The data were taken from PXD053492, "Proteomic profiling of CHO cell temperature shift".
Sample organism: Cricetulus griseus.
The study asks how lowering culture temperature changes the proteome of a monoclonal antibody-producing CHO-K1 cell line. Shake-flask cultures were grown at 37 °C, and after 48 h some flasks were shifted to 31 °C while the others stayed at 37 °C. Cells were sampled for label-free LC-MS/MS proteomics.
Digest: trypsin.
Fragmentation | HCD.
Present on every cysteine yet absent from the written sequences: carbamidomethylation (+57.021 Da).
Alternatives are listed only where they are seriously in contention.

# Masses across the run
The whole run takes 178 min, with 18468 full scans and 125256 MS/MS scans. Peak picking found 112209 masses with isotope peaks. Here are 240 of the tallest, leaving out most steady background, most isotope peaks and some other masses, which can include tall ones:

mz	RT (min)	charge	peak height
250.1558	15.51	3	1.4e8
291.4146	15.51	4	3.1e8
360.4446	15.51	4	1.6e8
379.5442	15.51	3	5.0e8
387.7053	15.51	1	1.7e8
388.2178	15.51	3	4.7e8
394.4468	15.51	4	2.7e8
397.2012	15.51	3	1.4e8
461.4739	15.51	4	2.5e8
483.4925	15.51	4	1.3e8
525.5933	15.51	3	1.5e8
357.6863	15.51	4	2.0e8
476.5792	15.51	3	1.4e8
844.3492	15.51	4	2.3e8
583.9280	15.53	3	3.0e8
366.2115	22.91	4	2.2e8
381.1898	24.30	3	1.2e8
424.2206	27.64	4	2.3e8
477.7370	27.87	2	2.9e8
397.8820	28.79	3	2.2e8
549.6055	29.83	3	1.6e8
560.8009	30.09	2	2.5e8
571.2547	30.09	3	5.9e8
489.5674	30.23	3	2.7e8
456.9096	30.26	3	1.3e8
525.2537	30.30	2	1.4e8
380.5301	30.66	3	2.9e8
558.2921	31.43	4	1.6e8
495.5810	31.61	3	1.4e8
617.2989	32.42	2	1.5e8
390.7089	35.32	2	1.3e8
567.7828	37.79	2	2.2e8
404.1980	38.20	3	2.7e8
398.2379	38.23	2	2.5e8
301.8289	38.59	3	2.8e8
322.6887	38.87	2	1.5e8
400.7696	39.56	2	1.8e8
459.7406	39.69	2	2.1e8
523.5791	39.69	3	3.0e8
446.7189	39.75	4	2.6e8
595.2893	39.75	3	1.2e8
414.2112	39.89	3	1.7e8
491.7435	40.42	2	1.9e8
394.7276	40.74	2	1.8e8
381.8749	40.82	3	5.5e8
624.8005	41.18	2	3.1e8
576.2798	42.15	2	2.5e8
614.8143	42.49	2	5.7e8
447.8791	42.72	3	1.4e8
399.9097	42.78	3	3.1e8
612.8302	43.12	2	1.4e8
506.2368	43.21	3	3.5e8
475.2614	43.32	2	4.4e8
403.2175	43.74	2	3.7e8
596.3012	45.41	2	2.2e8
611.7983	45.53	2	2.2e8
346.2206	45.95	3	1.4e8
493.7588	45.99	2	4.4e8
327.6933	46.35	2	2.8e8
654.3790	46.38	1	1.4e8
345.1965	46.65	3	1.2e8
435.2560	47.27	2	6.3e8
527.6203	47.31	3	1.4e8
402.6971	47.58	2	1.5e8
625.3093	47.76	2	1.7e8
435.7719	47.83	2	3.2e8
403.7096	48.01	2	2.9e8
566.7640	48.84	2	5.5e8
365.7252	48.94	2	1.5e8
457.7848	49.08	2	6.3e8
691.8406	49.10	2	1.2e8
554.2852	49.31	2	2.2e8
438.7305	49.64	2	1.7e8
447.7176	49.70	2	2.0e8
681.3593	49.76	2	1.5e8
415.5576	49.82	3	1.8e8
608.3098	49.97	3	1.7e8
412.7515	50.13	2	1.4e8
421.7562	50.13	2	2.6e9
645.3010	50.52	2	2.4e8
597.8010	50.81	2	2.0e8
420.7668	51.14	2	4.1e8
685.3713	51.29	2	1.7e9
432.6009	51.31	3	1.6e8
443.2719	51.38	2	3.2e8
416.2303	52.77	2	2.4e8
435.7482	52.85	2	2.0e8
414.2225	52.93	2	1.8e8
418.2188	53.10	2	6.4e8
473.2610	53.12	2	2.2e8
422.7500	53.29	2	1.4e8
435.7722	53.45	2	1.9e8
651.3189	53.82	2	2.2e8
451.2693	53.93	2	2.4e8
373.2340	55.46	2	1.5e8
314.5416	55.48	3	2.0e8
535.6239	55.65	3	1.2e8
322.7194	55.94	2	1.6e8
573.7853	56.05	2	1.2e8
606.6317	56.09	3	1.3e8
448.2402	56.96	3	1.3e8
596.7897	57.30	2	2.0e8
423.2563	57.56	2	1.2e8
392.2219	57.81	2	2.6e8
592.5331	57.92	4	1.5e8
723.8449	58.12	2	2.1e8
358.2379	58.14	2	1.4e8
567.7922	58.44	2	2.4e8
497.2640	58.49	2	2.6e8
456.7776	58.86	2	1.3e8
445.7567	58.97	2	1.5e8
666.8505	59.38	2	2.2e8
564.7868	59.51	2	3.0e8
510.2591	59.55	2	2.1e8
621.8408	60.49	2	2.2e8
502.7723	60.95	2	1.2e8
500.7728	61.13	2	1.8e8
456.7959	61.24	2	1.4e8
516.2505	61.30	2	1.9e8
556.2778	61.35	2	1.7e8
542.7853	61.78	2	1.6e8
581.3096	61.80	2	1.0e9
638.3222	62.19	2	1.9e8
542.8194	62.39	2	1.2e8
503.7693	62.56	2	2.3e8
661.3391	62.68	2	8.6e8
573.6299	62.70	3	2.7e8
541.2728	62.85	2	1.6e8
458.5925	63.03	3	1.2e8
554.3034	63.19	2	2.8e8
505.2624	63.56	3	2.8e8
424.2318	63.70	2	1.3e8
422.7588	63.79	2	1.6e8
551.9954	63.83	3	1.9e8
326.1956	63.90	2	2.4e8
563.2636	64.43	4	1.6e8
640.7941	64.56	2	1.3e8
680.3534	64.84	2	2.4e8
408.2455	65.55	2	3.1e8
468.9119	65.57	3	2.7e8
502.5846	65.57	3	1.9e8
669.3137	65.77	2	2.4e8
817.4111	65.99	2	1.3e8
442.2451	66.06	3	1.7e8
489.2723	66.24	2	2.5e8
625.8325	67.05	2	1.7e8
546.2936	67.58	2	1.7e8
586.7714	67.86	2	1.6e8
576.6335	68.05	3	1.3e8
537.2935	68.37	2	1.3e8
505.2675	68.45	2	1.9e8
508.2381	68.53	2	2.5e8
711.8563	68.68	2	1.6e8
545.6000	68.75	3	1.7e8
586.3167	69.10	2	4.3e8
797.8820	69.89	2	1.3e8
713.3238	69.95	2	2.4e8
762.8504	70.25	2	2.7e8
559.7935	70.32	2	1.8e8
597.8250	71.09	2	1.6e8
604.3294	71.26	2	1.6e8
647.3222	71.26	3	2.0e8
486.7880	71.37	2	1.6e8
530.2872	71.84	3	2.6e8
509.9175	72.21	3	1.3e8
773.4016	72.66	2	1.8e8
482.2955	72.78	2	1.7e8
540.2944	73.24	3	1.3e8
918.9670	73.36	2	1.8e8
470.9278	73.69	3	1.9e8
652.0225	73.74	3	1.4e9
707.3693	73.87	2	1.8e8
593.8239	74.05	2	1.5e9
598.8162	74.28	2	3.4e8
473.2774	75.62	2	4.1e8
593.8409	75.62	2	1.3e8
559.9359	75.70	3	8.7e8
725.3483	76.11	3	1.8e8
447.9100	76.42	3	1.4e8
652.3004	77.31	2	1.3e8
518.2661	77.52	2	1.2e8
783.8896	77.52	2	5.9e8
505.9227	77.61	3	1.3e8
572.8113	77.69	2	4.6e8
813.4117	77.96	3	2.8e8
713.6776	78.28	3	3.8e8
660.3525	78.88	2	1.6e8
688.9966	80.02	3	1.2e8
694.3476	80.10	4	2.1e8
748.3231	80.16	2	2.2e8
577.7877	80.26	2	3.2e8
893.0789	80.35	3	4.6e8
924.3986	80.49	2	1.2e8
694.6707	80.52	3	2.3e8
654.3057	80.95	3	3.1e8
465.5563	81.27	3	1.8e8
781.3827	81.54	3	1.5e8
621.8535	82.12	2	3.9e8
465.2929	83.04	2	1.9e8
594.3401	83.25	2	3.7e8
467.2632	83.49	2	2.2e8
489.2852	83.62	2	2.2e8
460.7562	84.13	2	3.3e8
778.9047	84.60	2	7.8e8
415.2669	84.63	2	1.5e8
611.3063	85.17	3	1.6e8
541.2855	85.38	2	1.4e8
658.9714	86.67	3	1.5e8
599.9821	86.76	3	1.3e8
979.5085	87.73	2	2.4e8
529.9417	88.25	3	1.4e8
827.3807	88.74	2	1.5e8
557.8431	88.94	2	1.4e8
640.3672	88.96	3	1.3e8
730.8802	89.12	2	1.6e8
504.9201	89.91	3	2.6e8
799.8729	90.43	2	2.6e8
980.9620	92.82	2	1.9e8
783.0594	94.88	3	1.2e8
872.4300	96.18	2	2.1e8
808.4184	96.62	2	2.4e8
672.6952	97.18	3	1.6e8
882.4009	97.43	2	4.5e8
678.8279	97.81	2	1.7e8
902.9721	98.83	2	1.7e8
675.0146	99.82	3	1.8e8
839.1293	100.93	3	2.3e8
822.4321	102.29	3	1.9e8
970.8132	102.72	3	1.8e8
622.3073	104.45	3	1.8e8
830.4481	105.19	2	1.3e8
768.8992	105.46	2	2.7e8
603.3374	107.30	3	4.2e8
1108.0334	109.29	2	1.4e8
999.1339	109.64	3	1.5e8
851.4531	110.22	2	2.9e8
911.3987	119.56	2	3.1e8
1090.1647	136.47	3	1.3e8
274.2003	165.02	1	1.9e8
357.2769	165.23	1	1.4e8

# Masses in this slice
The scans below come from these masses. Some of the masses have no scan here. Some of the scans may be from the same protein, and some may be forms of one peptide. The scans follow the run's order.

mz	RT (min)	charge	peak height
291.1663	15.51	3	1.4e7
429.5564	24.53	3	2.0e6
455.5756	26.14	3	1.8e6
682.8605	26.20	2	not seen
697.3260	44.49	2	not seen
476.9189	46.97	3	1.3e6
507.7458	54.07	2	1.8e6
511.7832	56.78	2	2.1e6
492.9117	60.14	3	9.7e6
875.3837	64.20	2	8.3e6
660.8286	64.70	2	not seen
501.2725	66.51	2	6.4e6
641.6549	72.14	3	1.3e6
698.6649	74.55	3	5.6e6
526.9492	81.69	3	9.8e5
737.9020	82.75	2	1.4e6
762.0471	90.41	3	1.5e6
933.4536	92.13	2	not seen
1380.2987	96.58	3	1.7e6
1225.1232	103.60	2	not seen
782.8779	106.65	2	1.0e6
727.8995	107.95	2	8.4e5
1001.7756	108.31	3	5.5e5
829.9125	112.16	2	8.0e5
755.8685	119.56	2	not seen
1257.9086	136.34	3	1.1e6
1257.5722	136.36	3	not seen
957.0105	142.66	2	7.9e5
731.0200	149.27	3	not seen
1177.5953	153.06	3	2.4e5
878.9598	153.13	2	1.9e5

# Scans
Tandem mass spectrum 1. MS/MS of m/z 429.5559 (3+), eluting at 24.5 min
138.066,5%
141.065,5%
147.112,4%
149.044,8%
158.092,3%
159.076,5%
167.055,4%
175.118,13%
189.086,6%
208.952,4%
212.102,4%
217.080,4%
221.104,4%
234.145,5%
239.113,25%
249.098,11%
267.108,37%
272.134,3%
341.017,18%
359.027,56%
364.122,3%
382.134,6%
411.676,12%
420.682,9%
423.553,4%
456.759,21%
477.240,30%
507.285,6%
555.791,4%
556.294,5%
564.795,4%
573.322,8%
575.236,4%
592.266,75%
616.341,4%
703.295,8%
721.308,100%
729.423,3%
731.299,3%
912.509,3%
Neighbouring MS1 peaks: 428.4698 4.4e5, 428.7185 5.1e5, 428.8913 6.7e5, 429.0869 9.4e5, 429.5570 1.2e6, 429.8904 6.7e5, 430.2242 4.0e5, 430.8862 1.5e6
Best hit: GTDTPNKPEISK
Assignment confidence: 90%
What each peak is: b(2)-H2O = 141.065, y(1) = 147.112, b(2) = 159.076, y(2) = 234.145, p-H2O^3 = 423.553, y(8)^2 = 456.759, y(9)^2 = 507.285, y(10)-H2O^2 = 555.791, y(5)-NH3 = 556.294, y(10)^2 = 564.795, y(5) = 573.322, y(8) = 912.509

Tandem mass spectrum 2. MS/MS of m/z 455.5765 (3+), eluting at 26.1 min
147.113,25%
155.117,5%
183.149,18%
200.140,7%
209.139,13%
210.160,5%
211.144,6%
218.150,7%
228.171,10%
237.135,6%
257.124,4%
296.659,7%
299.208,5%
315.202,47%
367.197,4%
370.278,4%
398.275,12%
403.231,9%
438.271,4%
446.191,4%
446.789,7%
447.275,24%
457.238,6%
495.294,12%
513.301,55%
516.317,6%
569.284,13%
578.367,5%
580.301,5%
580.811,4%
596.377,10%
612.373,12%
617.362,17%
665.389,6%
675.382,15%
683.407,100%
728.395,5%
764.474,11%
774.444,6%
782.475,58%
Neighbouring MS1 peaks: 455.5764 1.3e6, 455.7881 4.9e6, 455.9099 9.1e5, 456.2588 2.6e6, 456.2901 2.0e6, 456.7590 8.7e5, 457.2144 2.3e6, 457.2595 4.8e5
Best hit: AKQEYQTLNAAK
Assignment confidence: 90%
What each peak is: y(1) = 147.113, b(2) = 200.140, y(2) = 218.150, y(4) = 403.231, b(4) = 457.238, y(5) = 516.317, y(6) = 617.362, y(7)-NH3 = 728.395
Probably mixed in: KVAVPTPAK/2 at m/z 455.79, with b(2) = 228.171, b(3) = 299.208, y(3) = 315.202, b(4) = 398.275, y(5) = 513.301, b(6) = 596.377, y(6) = 612.373, y(7) = 683.407, y(8) = 782.475

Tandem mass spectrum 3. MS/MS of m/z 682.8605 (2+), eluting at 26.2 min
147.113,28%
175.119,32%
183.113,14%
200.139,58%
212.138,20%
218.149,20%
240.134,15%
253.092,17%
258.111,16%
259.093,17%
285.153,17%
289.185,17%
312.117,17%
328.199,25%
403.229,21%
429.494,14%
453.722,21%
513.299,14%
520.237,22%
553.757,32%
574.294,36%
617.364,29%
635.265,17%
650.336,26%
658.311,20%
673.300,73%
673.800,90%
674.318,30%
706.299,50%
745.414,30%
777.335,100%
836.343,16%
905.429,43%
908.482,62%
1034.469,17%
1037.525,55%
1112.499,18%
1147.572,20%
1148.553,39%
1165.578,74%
The same neutral mass as scan 2, in a different charge state and at about the same time. Shared peaks include that scan's b(2), y(1), y(2), y(4) and y(6).
Best hit: AKQEYQTLNAAK
Assignment confidence: 99%
What each peak is: y(1) = 147.113, b(2)-NH3 = 183.113, b(2) = 200.139, y(2) = 218.149, y(3) = 289.185, b(3) = 328.199, y(4) = 403.229, b(10)^2 = 574.294, y(6) = 617.364, y(7) = 745.414, y(8) = 908.482, y(9) = 1037.525, b(10) = 1147.572, y(10)-NH3 = 1148.553, y(10) = 1165.578

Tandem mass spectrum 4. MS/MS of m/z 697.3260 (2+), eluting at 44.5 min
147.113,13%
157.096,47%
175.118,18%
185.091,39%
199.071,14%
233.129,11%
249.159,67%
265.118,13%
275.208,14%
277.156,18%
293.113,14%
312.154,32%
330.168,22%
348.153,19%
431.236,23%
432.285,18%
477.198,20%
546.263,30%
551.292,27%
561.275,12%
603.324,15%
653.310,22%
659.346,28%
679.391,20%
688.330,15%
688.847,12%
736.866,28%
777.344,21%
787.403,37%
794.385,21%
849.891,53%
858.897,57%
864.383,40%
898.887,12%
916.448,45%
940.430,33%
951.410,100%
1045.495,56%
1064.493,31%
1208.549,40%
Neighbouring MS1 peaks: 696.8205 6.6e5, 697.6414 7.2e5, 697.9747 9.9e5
Best hit: ESLLSSSENGTGGR
Assignment confidence: 90%
What each peak is: y(1) = 175.118, b(2)-H2O = 199.071, b(3)-H2O = 312.154, b(3) = 330.168, y(6) = 561.275, p-H2O^2 = 688.330, y(8) = 777.344, y(9) = 864.383, y(10) = 951.410, y(11) = 1064.493
Probably mixed in: SPYEEQLDQQR/2 at m/z 696.82, with b(2) = 185.091, b(3) = 348.153, y(3) = 431.236, b(4) = 477.198, y(4) = 546.263, y(5) = 659.346, y(6) = 787.403, y(7) = 916.448, y(8) = 1045.495, y(9) = 1208.549

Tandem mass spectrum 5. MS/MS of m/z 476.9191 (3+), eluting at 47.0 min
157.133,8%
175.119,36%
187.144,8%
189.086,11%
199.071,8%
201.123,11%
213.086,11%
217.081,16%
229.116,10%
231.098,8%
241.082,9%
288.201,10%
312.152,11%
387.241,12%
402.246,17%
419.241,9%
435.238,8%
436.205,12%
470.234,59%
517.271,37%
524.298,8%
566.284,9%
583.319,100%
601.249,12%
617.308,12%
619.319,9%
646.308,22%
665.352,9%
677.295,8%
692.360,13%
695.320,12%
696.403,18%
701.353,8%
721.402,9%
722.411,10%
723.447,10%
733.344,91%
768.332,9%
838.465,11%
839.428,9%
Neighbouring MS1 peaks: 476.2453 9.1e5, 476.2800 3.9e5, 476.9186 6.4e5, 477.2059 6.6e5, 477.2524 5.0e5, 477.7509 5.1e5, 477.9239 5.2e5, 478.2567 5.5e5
Best hit: TRPDLISEDVQR
Assignment confidence: 99%
What each peak is: y(1) = 175.119, internal SE-CO = 189.086, internal SE-H2O = 199.071, internal IS = 201.123, internal PD = 213.086, internal SE = 217.081, internal DL = 229.116, y(3) = 402.246, b(4) = 470.234, y(4) = 517.271, b(5) = 583.319, y(5) = 646.308, b(6) = 696.403, y(6) = 733.344

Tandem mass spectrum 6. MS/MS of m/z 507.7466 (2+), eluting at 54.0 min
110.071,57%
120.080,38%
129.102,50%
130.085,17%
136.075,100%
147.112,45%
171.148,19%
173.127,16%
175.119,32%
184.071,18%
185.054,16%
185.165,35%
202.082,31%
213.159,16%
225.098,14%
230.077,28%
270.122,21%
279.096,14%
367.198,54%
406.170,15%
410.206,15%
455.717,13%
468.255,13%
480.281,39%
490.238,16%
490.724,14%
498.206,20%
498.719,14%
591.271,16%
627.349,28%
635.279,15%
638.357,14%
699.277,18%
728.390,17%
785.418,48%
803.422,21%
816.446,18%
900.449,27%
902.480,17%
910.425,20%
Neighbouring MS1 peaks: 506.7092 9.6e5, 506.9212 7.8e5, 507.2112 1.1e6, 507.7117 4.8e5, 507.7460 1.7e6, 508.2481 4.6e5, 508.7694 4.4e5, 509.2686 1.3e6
Best hit: NDGTFIGYK
Assignment confidence: 99%
What each peak is: imm F = 120.080, y(1)-H2O = 129.102, y(1)-NH3 = 130.085, imm Y = 136.075, y(1) = 147.112, a(2) = 202.082, b(2) = 230.077, y(3) = 367.198, y(4) = 480.281, y(5) = 627.349, y(6) = 728.390, y(7) = 785.418, y(8) = 900.449

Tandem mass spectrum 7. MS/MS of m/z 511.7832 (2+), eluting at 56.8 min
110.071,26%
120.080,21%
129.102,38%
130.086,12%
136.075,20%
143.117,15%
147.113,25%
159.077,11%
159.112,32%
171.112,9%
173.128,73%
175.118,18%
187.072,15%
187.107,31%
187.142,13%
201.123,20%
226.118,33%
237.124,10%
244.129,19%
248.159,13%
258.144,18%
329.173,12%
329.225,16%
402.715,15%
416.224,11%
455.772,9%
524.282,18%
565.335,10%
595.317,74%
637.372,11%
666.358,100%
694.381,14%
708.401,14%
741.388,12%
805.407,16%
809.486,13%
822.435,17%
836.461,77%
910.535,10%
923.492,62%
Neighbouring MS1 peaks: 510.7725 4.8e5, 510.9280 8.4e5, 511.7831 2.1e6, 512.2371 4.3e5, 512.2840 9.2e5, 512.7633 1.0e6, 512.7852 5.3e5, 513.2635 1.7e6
Best hit: VSGLAGSIYR
Assignment confidence: 99%
What each peak is: imm Y = 136.075, internal GL-CO = 143.117, a(2) = 159.112, internal GL = 171.112, internal SI-CO = 173.128, y(1) = 175.118, b(2) = 187.107, internal SI = 201.123, b(3)-H2O = 226.118, b(3) = 244.129, internal SGL = 258.144, y(5) = 595.317, y(6) = 666.358, y(8) = 836.461, y(9) = 923.492

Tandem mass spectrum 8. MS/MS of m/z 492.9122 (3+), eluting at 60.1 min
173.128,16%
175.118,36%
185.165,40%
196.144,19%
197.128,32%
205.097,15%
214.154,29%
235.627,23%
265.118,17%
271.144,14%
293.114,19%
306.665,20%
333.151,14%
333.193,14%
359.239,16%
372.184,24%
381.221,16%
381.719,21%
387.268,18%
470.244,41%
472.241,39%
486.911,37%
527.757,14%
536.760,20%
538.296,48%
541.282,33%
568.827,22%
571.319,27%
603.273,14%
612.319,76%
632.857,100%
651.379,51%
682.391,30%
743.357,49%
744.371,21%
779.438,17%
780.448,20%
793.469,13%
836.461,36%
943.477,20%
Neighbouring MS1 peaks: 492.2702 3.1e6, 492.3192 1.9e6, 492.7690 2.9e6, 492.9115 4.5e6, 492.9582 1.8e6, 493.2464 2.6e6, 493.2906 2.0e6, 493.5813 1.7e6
Best hit: QLYESLMAAHASR
Assignment confidence: 99%
What each peak is: y(1) = 175.118, a(2) = 214.154, y(4)^2 = 235.627, internal YE-CO = 265.118, y(5)^2 = 271.144, internal YE = 293.114, y(6)^2 = 306.665, y(7)^2 = 372.184, y(4) = 470.244, y(9)^2 = 472.241, p-H2O^3 = 486.911, y(10)-H2O^2 = 527.757, y(10)^2 = 536.760, y(5) = 541.282, b(5)-H2O = 603.273, y(6) = 612.319, y(7) = 743.357, y(9) = 943.477
Probably mixed in: FGQLTYVR/2 at m/z 492.27, with b(2) = 205.097, y(4) = 538.296, y(5) = 651.379, y(6) = 779.438, y(7) = 836.461

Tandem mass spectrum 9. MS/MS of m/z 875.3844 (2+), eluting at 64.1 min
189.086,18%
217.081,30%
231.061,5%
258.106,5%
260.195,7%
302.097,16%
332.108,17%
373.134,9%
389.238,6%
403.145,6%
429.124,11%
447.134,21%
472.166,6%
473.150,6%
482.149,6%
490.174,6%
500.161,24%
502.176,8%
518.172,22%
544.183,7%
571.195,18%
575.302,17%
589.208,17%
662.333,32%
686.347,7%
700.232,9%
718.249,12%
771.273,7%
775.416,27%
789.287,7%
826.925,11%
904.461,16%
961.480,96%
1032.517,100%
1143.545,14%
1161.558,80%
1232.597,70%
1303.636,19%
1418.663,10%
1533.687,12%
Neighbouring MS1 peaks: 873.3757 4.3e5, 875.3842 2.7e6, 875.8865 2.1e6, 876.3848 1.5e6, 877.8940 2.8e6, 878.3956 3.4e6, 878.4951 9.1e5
Best hit: SEDDAAEAGELSGEELK
Assignment confidence: 99%
What each peak is: a(2) = 189.086, b(2) = 217.081, internal DD = 231.061, internal DAA = 258.106, y(2) = 260.195, internal DDA = 302.097, b(3) = 332.108, internal DDAA = 373.134, y(3) = 389.238, internal SGEE = 403.145, b(4)-H2O = 429.124, b(4) = 447.134, a(5) = 490.174, b(5)-H2O = 500.161, b(5) = 518.172, b(6)-H2O = 571.195, y(5) = 575.302, b(6) = 589.208, y(6) = 662.333, b(7) = 718.249, b(8)-H2O = 771.273, y(7) = 775.416, b(8) = 789.287, y(8) = 904.461, y(9) = 961.480, y(10) = 1032.517, y(11)-H2O = 1143.545, y(11) = 1161.558, y(12) = 1232.597, y(13) = 1303.636, y(14) = 1418.663, y(15) = 1533.687

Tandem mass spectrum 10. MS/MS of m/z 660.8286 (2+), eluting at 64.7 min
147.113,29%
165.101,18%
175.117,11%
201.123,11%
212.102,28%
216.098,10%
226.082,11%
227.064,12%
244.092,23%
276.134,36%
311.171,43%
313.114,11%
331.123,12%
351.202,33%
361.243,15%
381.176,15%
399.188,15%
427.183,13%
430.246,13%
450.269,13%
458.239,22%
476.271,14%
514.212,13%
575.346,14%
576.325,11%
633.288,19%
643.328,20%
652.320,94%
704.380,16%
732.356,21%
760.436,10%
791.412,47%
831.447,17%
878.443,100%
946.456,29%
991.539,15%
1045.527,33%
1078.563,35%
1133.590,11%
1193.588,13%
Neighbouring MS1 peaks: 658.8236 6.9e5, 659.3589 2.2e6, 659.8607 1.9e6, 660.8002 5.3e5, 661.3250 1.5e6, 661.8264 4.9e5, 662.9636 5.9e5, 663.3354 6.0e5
Best hit: FQVDVVSENAGR
Assignment confidence: 99%
What each peak is: y(1) = 175.117, b(2) = 276.134, internal SEN-H2O = 313.114, internal SEN = 331.123, y(6) = 633.288, p-NH3^2 = 652.320, y(7) = 732.356, y(8) = 831.447, y(9) = 946.456, y(10) = 1045.527

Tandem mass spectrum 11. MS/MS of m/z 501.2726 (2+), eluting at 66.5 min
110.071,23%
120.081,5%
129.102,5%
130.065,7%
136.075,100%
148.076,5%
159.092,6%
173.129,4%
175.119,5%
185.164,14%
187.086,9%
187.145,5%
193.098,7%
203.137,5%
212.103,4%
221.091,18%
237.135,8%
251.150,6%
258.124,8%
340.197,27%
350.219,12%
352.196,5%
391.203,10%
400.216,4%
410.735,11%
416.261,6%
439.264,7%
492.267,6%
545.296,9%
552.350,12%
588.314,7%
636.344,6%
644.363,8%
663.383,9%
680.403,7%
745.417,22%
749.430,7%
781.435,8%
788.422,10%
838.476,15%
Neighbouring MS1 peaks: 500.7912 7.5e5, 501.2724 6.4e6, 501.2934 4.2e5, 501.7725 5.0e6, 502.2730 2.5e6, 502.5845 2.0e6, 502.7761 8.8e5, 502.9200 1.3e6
Best hit: YGTQLVHLA
Assignment confidence: 99%
What each peak is: imm H = 110.071, imm Y = 136.075, a(2) = 193.098, y(2) = 203.137, b(2) = 221.091, internal VH = 237.135, internal HL = 251.150, y(3) = 340.197, internal LVH = 350.219, b(7)-H2O^2 = 391.203, internal GTQL = 400.216, y(8)-H2O^2 = 410.735, y(4) = 439.264, p-H2O^2 = 492.267, y(5) = 552.350, y(6)-NH3 = 663.383, y(6) = 680.403, y(8) = 838.476

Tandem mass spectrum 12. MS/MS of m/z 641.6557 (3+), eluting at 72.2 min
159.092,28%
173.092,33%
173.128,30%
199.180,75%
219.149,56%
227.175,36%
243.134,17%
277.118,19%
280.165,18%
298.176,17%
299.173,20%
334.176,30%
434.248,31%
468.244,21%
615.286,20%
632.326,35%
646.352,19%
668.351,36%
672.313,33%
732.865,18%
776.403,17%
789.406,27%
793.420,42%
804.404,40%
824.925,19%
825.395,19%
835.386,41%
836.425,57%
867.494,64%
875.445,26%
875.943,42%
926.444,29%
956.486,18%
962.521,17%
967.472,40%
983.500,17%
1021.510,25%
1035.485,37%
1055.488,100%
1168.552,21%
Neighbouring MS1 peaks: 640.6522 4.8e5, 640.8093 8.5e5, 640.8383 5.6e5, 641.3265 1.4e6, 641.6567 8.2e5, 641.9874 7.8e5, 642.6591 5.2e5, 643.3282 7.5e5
Best hit: KFLQEFYYDDELGKK
Assignment confidence: 90%
What each peak is: b(5) = 646.352, b(6)-NH3 = 776.403, b(6) = 793.420, y(7) = 804.404, b(7) = 956.486, y(8) = 967.472

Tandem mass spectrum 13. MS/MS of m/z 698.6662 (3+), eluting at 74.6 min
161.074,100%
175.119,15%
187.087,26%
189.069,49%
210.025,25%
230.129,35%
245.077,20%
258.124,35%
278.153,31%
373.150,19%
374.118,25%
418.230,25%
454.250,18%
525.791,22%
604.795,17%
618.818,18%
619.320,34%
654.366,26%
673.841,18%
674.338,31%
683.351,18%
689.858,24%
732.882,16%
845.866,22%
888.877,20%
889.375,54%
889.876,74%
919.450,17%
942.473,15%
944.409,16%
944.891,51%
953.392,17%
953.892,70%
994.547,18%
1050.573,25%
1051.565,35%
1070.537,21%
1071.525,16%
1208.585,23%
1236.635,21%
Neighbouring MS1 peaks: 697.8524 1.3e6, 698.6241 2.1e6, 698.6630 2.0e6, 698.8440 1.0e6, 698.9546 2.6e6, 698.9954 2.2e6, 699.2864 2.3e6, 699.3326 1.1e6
Best hit: AWDEEVQGEGPELSLHAAR
Assignment confidence: 90%
What each peak is: y(1) = 175.119, a(2) = 230.129, b(2) = 258.124, b(3) = 373.150, internal DEE = 374.118, y(4) = 454.250, y(10)^2 = 525.791, y(12)^2 = 618.818, y(6) = 654.366, y(13)-H2O^2 = 673.841, y(13)-NH3^2 = 674.338, y(10) = 1050.573, y(12) = 1236.635

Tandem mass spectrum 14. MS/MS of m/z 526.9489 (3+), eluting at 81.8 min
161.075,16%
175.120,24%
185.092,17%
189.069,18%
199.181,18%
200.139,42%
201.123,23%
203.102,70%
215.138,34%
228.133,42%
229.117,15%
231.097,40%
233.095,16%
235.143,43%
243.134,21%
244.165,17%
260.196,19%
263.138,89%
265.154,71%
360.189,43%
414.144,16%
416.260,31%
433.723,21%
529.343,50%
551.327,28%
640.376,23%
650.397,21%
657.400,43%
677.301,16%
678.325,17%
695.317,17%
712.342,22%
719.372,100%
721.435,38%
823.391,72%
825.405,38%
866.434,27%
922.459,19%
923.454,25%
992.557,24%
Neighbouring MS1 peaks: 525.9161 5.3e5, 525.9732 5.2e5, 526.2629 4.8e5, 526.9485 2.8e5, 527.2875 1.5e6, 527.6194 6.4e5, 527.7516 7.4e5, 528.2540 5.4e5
Best hit: EWHLEQVQLIQR
Assignment confidence: 90%
What each peak is: y(1) = 175.120, y(3) = 416.260, y(4) = 529.343, y(5)-NH3 = 640.376, y(5) = 657.400, b(5)-H2O = 677.301, b(5) = 695.317, b(7) = 922.459
Probably mixed in: IETMLGDVAVAVHPK/3 at m/z 527.29, with b(2) = 243.134, y(2) = 244.165, y(5) = 551.327, y(6) = 650.397, y(7) = 721.435, y(10) = 992.557

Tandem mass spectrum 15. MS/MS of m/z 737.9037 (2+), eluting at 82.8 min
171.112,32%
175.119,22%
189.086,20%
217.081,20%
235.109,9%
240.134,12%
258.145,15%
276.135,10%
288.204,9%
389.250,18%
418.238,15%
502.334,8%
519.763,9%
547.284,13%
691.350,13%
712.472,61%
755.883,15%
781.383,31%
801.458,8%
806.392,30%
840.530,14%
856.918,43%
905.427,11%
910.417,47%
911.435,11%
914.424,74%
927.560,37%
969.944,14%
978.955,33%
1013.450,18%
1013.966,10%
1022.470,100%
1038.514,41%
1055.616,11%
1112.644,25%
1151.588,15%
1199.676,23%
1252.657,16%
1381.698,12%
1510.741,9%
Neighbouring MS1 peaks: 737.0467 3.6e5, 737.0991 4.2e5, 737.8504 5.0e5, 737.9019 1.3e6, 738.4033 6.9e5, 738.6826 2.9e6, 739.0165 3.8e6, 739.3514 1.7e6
Best hit: GAFSGQSQPLLTLR
Assignment confidence: 99%
What each peak is: y(1) = 175.119, b(3) = 276.135, y(2) = 288.204, y(3) = 389.250, y(4) = 502.334, y(6) = 712.472, y(7) = 840.530, y(8) = 927.560, y(9) = 1055.616, y(10) = 1112.644, y(11) = 1199.676
Probably mixed in: GLSEDTTEETLKESFEGSVR/3 at m/z 738.68, with b(2) = 171.112, b(3) = 258.145, y(4) = 418.238, y(5) = 547.284, y(7) = 781.383, y(9) = 1038.514, y(11) = 1252.657, y(12) = 1381.698, y(13) = 1510.741

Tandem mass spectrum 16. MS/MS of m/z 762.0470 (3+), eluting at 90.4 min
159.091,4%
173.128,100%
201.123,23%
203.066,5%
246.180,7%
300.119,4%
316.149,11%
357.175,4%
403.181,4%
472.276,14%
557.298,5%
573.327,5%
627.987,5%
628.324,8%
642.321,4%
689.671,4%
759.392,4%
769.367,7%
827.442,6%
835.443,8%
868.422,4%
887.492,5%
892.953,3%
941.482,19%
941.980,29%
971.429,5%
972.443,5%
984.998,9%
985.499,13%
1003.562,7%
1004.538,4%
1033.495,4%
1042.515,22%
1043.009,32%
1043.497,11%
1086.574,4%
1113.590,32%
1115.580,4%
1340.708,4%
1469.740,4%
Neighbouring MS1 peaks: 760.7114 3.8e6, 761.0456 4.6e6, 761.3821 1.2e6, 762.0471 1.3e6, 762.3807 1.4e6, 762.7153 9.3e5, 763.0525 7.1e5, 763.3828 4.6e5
Best hit: unknown

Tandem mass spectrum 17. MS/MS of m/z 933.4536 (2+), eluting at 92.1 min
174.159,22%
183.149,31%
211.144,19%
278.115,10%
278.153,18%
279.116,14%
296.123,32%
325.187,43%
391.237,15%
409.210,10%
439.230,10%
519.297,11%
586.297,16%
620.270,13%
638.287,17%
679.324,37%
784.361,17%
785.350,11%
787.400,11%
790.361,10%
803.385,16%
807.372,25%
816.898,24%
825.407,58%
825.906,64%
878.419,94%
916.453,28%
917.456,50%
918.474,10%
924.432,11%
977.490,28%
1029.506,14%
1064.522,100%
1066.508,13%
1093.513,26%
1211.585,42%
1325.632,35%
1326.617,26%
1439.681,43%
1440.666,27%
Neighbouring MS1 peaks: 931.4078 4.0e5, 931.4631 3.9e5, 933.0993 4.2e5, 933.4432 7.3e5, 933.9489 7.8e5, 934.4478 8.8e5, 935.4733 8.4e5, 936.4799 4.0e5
Best hit: ESPLNNFSVAQCQLMK
Assignment confidence: 90%
What each peak is: internal PL-CO = 183.149, internal PL = 211.144, y(2) = 278.153, b(3)-H2O = 296.123, internal PLN = 325.187, y(3) = 391.237, b(4)-H2O = 409.210, internal PLNN = 439.230, y(4) = 519.297, internal PLNNF = 586.297, b(6)-NH3 = 638.287, y(5) = 679.324, b(7)-H2O = 784.361, b(7)-NH3 = 785.350, y(6)-NH3 = 790.361, y(6) = 807.372, y(14)-NH3^2 = 816.898, y(14)^2 = 825.407, y(14)^2 M+1 = 825.906, y(7) = 878.419, p-H2O^2 = 924.432, y(8) = 977.490, y(9) = 1064.522, y(10) = 1211.585, y(11) = 1325.632, y(12) = 1439.681

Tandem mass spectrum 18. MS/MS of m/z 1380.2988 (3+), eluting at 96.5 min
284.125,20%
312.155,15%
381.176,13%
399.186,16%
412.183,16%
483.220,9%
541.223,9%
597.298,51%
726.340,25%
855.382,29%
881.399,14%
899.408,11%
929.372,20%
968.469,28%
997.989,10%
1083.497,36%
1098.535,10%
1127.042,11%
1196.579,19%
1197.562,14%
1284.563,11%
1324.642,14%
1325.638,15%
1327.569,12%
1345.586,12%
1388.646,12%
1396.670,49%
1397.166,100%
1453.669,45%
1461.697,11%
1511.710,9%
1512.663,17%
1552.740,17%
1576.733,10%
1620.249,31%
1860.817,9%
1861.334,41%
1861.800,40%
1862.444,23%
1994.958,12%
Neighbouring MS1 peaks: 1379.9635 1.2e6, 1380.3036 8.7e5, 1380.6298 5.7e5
Best hit: EVTSPADQASETEPQEGEGSLGSANLVEQLDIEEPEHSK with an M+2 precursor
Assignment confidence: 45%
Not ruled out: EVTSPADQASETEPQ[Deamidated]EGEGSLGSANLVEQLDIEEPEHSK with an M+1 precursor 20%; EVTSPADQASETEPQEGEGSLGSAN[Deamidated]LVEQLDIEEPEHSK with an M+1 precursor 20%
The 1 Da shift has two readings: isotope or deamidation.
What each peak is under the best match: internal PAD = 284.125, b(3)-H2O = 312.155, b(4)-H2O = 399.186, internal PADQ = 412.183, y(4)-NH3 = 483.220, internal PQEGE = 541.223, y(5) = 597.298, y(6) = 726.340, y(7) = 855.382, b(9)-H2O = 881.399, b(9) = 899.408, y(8) = 968.469, y(18)^2 = 997.989, y(9) = 1083.497, y(10) = 1196.579, y(11) = 1324.642, y(11) M+1 = 1325.638, b(13)-H2O = 1327.569, b(13) = 1345.586, y(26)^2 = 1396.670, y(26)^2 M+1 = 1397.166, y(12) = 1453.669, y(28)^2 = 1511.710, y(13) = 1552.740, y(18) = 1994.958

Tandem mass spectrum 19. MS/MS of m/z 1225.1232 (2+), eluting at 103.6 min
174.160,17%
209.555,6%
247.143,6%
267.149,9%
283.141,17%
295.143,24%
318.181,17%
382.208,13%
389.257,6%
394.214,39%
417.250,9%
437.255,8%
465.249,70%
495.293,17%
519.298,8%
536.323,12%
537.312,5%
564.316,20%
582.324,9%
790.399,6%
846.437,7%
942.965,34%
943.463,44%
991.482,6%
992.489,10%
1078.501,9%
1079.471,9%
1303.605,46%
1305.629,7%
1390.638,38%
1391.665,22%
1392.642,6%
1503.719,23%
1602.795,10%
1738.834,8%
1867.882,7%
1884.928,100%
Best hit: FFVAVPGQVISPQSGSGGADLTADK with an M+1 precursor
Assignment confidence: 90%
What each peak is: internal FV = 247.143, a(2) = 267.149, internal PGQ = 283.141, b(2) = 295.143, internal FVA = 318.181, internal VPGQ = 382.208, b(3) = 394.214, internal FVAV = 417.250, a(4) = 437.255, b(4) = 465.249, internal PGQVI = 495.293, a(5) = 536.323, b(5) = 564.316, internal PGQVIS = 582.324, y(8) = 790.399, b(8) = 846.437, y(20)^2 = 942.965, y(20)^2 M+1 = 943.463, y(21)^2 = 992.489, y(12) = 1078.501, y(14) = 1303.605, y(15) = 1390.638, y(16) = 1503.719, y(17) = 1602.795, y(20)-NH3 = 1867.882, y(20) = 1884.928

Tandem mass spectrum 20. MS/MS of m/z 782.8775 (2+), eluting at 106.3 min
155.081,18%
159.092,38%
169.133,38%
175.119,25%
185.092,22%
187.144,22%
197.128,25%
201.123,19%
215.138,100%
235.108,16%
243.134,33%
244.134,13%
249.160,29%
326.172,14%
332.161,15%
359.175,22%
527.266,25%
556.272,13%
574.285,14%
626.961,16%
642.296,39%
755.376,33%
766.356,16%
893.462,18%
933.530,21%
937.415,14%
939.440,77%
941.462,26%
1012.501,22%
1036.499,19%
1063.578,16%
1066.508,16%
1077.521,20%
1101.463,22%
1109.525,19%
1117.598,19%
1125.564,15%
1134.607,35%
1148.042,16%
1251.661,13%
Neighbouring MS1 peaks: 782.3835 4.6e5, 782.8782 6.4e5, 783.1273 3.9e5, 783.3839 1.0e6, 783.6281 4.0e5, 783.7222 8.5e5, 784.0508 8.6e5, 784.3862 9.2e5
Best hit: HACALAWLDTHNR
Assignment confidence: 99%
What each peak is: imm W = 159.092, y(1) = 175.119, y(4) = 527.266, y(5) = 642.296, y(6) = 755.376, y(7) = 941.462, y(8) = 1012.501, y(9) = 1125.564

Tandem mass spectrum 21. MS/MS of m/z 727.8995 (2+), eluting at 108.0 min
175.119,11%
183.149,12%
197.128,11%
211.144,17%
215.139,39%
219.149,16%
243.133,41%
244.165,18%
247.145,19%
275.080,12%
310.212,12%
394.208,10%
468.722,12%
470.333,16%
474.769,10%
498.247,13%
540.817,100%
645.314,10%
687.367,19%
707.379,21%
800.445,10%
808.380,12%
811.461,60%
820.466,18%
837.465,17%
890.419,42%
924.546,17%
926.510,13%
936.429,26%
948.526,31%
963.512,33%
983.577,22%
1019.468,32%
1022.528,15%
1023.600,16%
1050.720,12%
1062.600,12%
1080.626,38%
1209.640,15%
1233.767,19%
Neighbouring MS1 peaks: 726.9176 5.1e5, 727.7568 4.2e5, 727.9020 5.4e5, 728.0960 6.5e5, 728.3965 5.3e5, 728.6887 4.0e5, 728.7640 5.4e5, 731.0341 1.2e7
Best hit: ELMPPDTLLSLPK with an M+1 precursor
Assignment confidence: 65%
Not ruled out: anything else 35%
What each peak is: a(2) = 215.139, b(2) = 243.133, y(2) = 244.165, y(10)^2 = 540.817, y(9) = 983.577, y(10) = 1080.626

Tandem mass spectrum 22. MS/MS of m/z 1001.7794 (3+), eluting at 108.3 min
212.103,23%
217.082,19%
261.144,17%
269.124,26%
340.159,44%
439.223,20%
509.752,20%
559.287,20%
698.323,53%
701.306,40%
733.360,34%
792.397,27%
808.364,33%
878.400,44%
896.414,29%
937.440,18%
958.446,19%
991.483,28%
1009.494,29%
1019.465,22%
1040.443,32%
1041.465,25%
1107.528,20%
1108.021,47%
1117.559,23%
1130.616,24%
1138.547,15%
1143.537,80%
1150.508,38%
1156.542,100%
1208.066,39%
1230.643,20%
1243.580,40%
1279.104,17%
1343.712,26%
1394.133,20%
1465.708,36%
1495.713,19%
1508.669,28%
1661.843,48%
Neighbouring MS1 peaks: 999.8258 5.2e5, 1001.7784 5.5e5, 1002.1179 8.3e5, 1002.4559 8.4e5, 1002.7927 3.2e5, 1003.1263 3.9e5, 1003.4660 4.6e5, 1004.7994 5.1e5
Best hit: SEDDAAEAGELSGEELKQ[Deamidated]IAEEDFYEK
Assignment confidence: 70%
Not ruled out: anything else 30%
What each peak is: b(2) = 217.082, y(3) = 439.223, y(5) = 701.306, y(16)^2 = 958.446, y(19)^2 = 1108.021, y(9) = 1143.537, y(21)^2 = 1208.066, y(22)^2 = 1243.580, y(23)^2 = 1279.104, y(25)^2 = 1394.133, y(12)-H2O = 1495.713

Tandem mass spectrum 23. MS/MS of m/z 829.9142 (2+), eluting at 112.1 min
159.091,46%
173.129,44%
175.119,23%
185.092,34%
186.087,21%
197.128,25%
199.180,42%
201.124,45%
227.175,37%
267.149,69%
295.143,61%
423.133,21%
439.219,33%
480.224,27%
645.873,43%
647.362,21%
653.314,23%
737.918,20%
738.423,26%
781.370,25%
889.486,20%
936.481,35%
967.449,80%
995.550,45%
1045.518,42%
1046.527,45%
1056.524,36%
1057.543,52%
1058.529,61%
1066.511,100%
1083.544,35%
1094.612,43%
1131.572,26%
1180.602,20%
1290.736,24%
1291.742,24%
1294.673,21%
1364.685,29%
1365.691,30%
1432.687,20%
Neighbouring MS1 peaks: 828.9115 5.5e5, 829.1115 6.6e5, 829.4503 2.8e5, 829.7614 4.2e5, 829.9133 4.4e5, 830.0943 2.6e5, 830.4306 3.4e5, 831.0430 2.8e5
Best hit: FFANIVWQDVYEK
Assignment confidence: 99%
What each peak is: imm W = 159.091, a(2) = 267.149, b(2) = 295.143, y(3) = 439.219, b(4) = 480.224, y(5) = 653.314, y(6) = 781.370, y(7) = 967.449, y(8) = 1066.511, y(11) = 1364.685, y(11) M+1 = 1365.691

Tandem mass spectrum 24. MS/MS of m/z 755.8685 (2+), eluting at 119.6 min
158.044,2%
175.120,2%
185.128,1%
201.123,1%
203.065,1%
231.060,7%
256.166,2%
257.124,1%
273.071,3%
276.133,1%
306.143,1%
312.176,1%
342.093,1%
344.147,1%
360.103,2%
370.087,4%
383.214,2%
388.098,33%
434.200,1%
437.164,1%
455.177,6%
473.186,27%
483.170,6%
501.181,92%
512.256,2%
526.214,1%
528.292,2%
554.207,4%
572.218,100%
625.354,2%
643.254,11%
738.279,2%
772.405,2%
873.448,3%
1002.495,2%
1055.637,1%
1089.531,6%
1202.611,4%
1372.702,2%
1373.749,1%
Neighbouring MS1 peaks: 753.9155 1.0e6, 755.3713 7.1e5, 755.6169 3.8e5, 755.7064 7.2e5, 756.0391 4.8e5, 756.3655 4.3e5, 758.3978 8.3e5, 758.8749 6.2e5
Best hit: TGFQQMAQGLLSET
Assignment confidence: 35%
Not ruled out: anything else 65%
What each peak is: b(3) = 306.143, b(4) = 434.200

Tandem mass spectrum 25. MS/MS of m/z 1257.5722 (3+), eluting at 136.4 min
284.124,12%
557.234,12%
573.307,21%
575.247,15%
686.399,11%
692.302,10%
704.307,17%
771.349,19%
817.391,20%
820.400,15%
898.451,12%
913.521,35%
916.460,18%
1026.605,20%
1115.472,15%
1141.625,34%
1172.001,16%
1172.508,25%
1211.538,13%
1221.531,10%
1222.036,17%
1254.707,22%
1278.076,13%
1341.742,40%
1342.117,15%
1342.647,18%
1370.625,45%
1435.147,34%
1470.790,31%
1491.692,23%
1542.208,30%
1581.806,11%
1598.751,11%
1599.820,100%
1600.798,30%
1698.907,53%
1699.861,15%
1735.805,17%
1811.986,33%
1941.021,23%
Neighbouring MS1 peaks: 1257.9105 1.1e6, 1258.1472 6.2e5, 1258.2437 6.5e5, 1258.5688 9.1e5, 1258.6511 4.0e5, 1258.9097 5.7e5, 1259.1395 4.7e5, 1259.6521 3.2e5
Best hit: DSVSGELTLEGGALVLADQGVCCIDEFDKMAEADR
Assignment confidence: 90%
What each peak is: b(3)-H2O = 284.124, y(6) = 692.302, b(8)-H2O = 771.349, y(7) = 820.400, y(19)^2 = 1115.472, y(20)^2 = 1172.001, y(20)^2 M+1 = 1172.508, y(10) = 1211.538, y(21)^2 = 1221.531, y(21)^2 M+1 = 1222.036, y(22)^2 = 1278.076, y(24)^2 = 1342.117, y(25)^2 = 1370.625, y(26)^2 = 1435.147, y(27)^2 = 1491.692, y(28)^2 = 1542.208, y(29)^2 = 1598.751

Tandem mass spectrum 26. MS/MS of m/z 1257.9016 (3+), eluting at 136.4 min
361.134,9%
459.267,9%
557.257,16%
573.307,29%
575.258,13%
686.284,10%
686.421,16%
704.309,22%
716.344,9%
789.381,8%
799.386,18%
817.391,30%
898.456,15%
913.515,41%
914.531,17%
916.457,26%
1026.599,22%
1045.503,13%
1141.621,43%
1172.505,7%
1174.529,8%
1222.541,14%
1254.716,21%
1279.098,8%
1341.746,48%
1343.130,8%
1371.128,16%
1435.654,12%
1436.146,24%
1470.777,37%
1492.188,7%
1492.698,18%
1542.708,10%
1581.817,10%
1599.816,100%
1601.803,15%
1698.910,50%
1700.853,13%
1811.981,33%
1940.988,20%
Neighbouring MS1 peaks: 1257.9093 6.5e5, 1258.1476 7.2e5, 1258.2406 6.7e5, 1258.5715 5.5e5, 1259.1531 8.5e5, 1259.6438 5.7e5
Best hit: DSVSGELTLEGGALVLADQ[Deamidated]GVCCIDEFDKMAEADR
Assignment confidence: 45%
Not ruled out: anything else 55%
What each peak is: b(8) = 789.381, y(20)^2 = 1172.505, y(25)^2 = 1371.128, y(26)^2 = 1435.654, y(26)^2 M+1 = 1436.146, y(27)^2 = 1492.188, y(27)^2 M+1 = 1492.698, y(28)^2 = 1542.708

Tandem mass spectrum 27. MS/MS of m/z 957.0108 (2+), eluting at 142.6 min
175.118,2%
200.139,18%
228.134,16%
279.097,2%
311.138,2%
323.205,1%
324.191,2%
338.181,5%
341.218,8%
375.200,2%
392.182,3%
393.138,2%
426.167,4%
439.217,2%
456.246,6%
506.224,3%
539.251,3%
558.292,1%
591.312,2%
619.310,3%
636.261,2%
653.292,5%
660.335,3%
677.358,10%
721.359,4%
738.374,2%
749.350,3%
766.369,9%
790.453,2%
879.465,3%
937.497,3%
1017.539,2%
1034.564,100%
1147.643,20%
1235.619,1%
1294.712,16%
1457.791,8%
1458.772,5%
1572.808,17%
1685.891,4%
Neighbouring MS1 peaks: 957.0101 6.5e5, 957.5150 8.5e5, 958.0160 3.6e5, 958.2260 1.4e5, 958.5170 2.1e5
Best hit: NLIDYFIPFLPLEYR
Assignment confidence: 99%
What each peak is: y(1) = 175.118, a(2) = 200.139, b(2) = 228.134, internal DY = 279.097, internal YF = 311.138, b(3)-H2O = 323.205, b(3)-NH3 = 324.191, y(2) = 338.181, b(3) = 341.218, internal IDY = 392.182, internal DYF = 426.167, b(4)-NH3 = 439.217, b(4) = 456.246, internal IDYF = 539.251, a(5) = 591.312, b(5) = 619.310, y(5)-NH3 = 660.335, y(5) = 677.358, b(6)-NH3 = 749.350, b(6) = 766.369, y(6) = 790.453, b(7) = 879.465, y(7) = 937.497, y(8)-NH3 = 1017.539, y(8) = 1034.564, y(9) = 1147.643, y(10) = 1294.712, y(11) = 1457.791, y(12) = 1572.808, y(13) = 1685.891

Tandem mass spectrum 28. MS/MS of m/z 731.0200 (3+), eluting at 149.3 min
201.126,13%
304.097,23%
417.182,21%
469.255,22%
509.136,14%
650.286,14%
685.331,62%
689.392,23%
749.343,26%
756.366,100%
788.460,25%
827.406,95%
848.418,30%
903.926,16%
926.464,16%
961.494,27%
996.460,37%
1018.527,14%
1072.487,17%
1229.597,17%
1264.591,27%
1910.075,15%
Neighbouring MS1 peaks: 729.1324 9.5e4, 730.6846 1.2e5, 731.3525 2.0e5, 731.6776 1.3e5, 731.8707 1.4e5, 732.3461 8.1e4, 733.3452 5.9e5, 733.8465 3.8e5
Best hit: unassigned

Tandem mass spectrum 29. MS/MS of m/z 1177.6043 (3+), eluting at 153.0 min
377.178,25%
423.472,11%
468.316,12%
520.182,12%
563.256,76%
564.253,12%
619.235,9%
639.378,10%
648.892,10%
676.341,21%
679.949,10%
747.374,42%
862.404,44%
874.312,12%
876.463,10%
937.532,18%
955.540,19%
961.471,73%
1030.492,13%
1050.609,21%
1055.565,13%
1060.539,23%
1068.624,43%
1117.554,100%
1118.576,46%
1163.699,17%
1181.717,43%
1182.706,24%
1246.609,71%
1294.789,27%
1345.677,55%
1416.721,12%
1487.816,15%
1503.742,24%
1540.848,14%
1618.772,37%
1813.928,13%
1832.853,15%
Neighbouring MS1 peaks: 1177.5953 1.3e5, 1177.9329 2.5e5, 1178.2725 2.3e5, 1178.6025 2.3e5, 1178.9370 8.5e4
Best hit: LGLALGTESLLLLMDSADVDSAVEGVVDAIWSDR
Assignment confidence: 99%
What each peak is: y(3) = 377.178, b(5) = 468.316, y(4) = 563.256, y(5) = 676.341, y(6) = 747.374, y(7) = 862.404, b(10)-H2O = 937.532, b(10) = 955.540, y(8) = 961.471, b(11)-H2O = 1050.609, y(9) = 1060.539, b(11) = 1068.624, y(10) = 1117.554, b(12)-H2O = 1163.699, b(12) = 1181.717, y(11) = 1246.609, b(13) = 1294.789, y(12) = 1345.677, y(13) = 1416.721, y(14) = 1503.742, b(15) = 1540.848, y(15) = 1618.772, b(18) = 1813.928, y(17) = 1832.853

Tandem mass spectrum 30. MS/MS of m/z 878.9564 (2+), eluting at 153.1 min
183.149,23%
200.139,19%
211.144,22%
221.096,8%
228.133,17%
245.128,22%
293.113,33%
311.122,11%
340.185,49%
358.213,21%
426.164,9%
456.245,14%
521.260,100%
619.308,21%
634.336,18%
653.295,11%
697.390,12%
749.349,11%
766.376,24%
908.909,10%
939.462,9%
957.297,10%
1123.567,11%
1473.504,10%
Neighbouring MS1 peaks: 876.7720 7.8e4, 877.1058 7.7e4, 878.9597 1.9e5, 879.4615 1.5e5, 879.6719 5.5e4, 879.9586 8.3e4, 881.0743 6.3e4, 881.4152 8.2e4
Relative to scan 27, the neutral mass is about 156.11 Da lighter. Recurring here: that scan's b(2), b(4), b(5) and b(6). Moved by the same mass: scan 27's y(5) to 521.260 (y(4) here), y(6) to 634.336 (y(5) here).
Best hit: NLIDYFIPFLPLEY
Assignment confidence: 99%
What each peak is: internal IP-CO = 183.149, a(2) = 200.139, internal IP = 211.144, b(2) = 228.133, internal PF = 245.128, y(2)-H2O = 293.113, y(2) = 311.122, internal PLE = 340.185, internal FIP = 358.213, internal DYF = 426.164, b(4) = 456.245, y(4) = 521.260, b(5) = 619.308, y(5) = 634.336, internal PFLPLE = 697.390, b(6)-NH3 = 749.349, b(6) = 766.376, b(9) = 1123.567

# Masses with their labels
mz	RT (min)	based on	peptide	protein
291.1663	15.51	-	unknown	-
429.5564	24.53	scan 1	GTDTPNKPEISK	Spag9
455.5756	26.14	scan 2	AKQEYQTLNAAK	Mrps27
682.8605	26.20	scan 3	AKQEYQTLNAAK	Mrps27
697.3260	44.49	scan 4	ESLLSSSENGTGGR	Rho guanine nucleotide exchange factor 1 (A0A8C2LAQ4)
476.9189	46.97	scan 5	TRPDLISEDVQR	Rho guanine nucleotide exchange factor 1 (A0A8C2LAQ4)
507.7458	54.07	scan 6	NDGTFIGYK	Akt1
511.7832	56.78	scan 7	VSGLAGSIYR	Spag9
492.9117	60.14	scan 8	QLYESLMAAHASR	Mix23
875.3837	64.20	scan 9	SEDDAAEAGELSGEELK	Mcm7
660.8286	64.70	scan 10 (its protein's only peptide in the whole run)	FQVDVVSENAGR	Slc12a2 (rests on one peptide)
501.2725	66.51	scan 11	YGTQLVHLA	Mcm7
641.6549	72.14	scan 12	KFLQEFYYDDELGKK	Mcm7
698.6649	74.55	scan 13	AWDEEVQGEGPELSLHAAR	Aldh16a1
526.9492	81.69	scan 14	EWHLEQVQLIQR	Mrps27
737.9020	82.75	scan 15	GAFSGQSQPLLTLR	TBC1 domain family member 5 (A0A061ILE1)
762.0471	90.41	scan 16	unknown	-
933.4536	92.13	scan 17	ESPLNNFSVAQCQLMK	a variant or close relative of Akt1
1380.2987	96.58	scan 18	EVTSPADQASETEPQEGEGSLGSANLVEQLDIEEPEHSK with an M+2 precursor (uncertain)	Mrps27
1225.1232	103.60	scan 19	FFVAVPGQVISPQSGSGGADLTADK with an M+1 precursor	Spag9
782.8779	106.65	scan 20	HACALAWLDTHNR	Aldh16a1
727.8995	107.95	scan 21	ELMPPDTLLSLPK with an M+1 precursor (uncertain)	Rho guanine nucleotide exchange factor 1 (A0A8C2LAQ4), if the peptide is right
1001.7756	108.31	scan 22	SEDDAAEAGELSGEELKQ[Deamidated]IAEEDFYEK (uncertain)	Mcm7, if the peptide is right
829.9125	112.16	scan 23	FFANIVWQDVYEK	Akt1
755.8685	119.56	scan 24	TGFQQMAQGLLSET (only a guess)	Mcm7, if the peptide is right
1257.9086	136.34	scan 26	DSVSGELTLEGGALVLADQ[Deamidated]GVCCIDEFDKMAEADR (only a guess)	Mcm7, if the peptide is right
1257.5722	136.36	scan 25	DSVSGELTLEGGALVLADQGVCCIDEFDKMAEADR	Mcm7
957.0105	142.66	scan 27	NLIDYFIPFLPLEYR	Tor1b
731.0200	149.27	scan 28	unknown	-
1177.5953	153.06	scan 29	LGLALGTESLLLLMDSADVDSAVEGVVDAIWSDR	Aldh16a1
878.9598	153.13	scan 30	NLIDYFIPFLPLEY	Tor1b

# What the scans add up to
- Scans 1, 7 and 19: 3 peptides of C-Jun-amino-terminal kinase-interacting protein 4 (Spag9, A0A9J7G9G2). These scans cover residues 24-33, 304-315 and 1241-1265 of its 1334 residues.
- Scans 2, 3, 14 and 18: 3 peptides of Small ribosomal subunit protein mS27 (Mrps27, G3HIT8). These scans cover residues 289-327, 382-393 and 401-412 of its 415 residues.
- Scans 4 and 5: 2 peptides of Rho guanine nucleotide exchange factor 1 (A0A8C2LAQ4). These scans cover residues 124-135 and 829-842 of its 1012 residues. Scan 21 may belong here too.
- Scans 6, 17 and 23: 3 peptides of RAC-alpha serine/threonine-protein kinase (Akt1, A0A9J7GY39) or of its close relatives.
- Scans 9, 11, 12 and 25: 4 peptides of DNA replication licensing factor MCM7 (Mcm7, A0A8C2MVH8). These scans cover residues 15-29, 33-41, 309-325 and 421-455 of its 719 residues. Scans 22, 24 and 26 may belong here too.
- Scans 13, 20 and 29: 3 peptides of Aldehyde dehydrogenase family 16 member A1 (Aldh16a1, G3I000). These scans cover residues 26-38, 269-302 and 774-792 of its 802 residues.
- Scans 27 and 30: 2 peptides of Torsin (Tor1b, A0A8C2N1C1). These scans cover residues 265-279 of its 333 residues.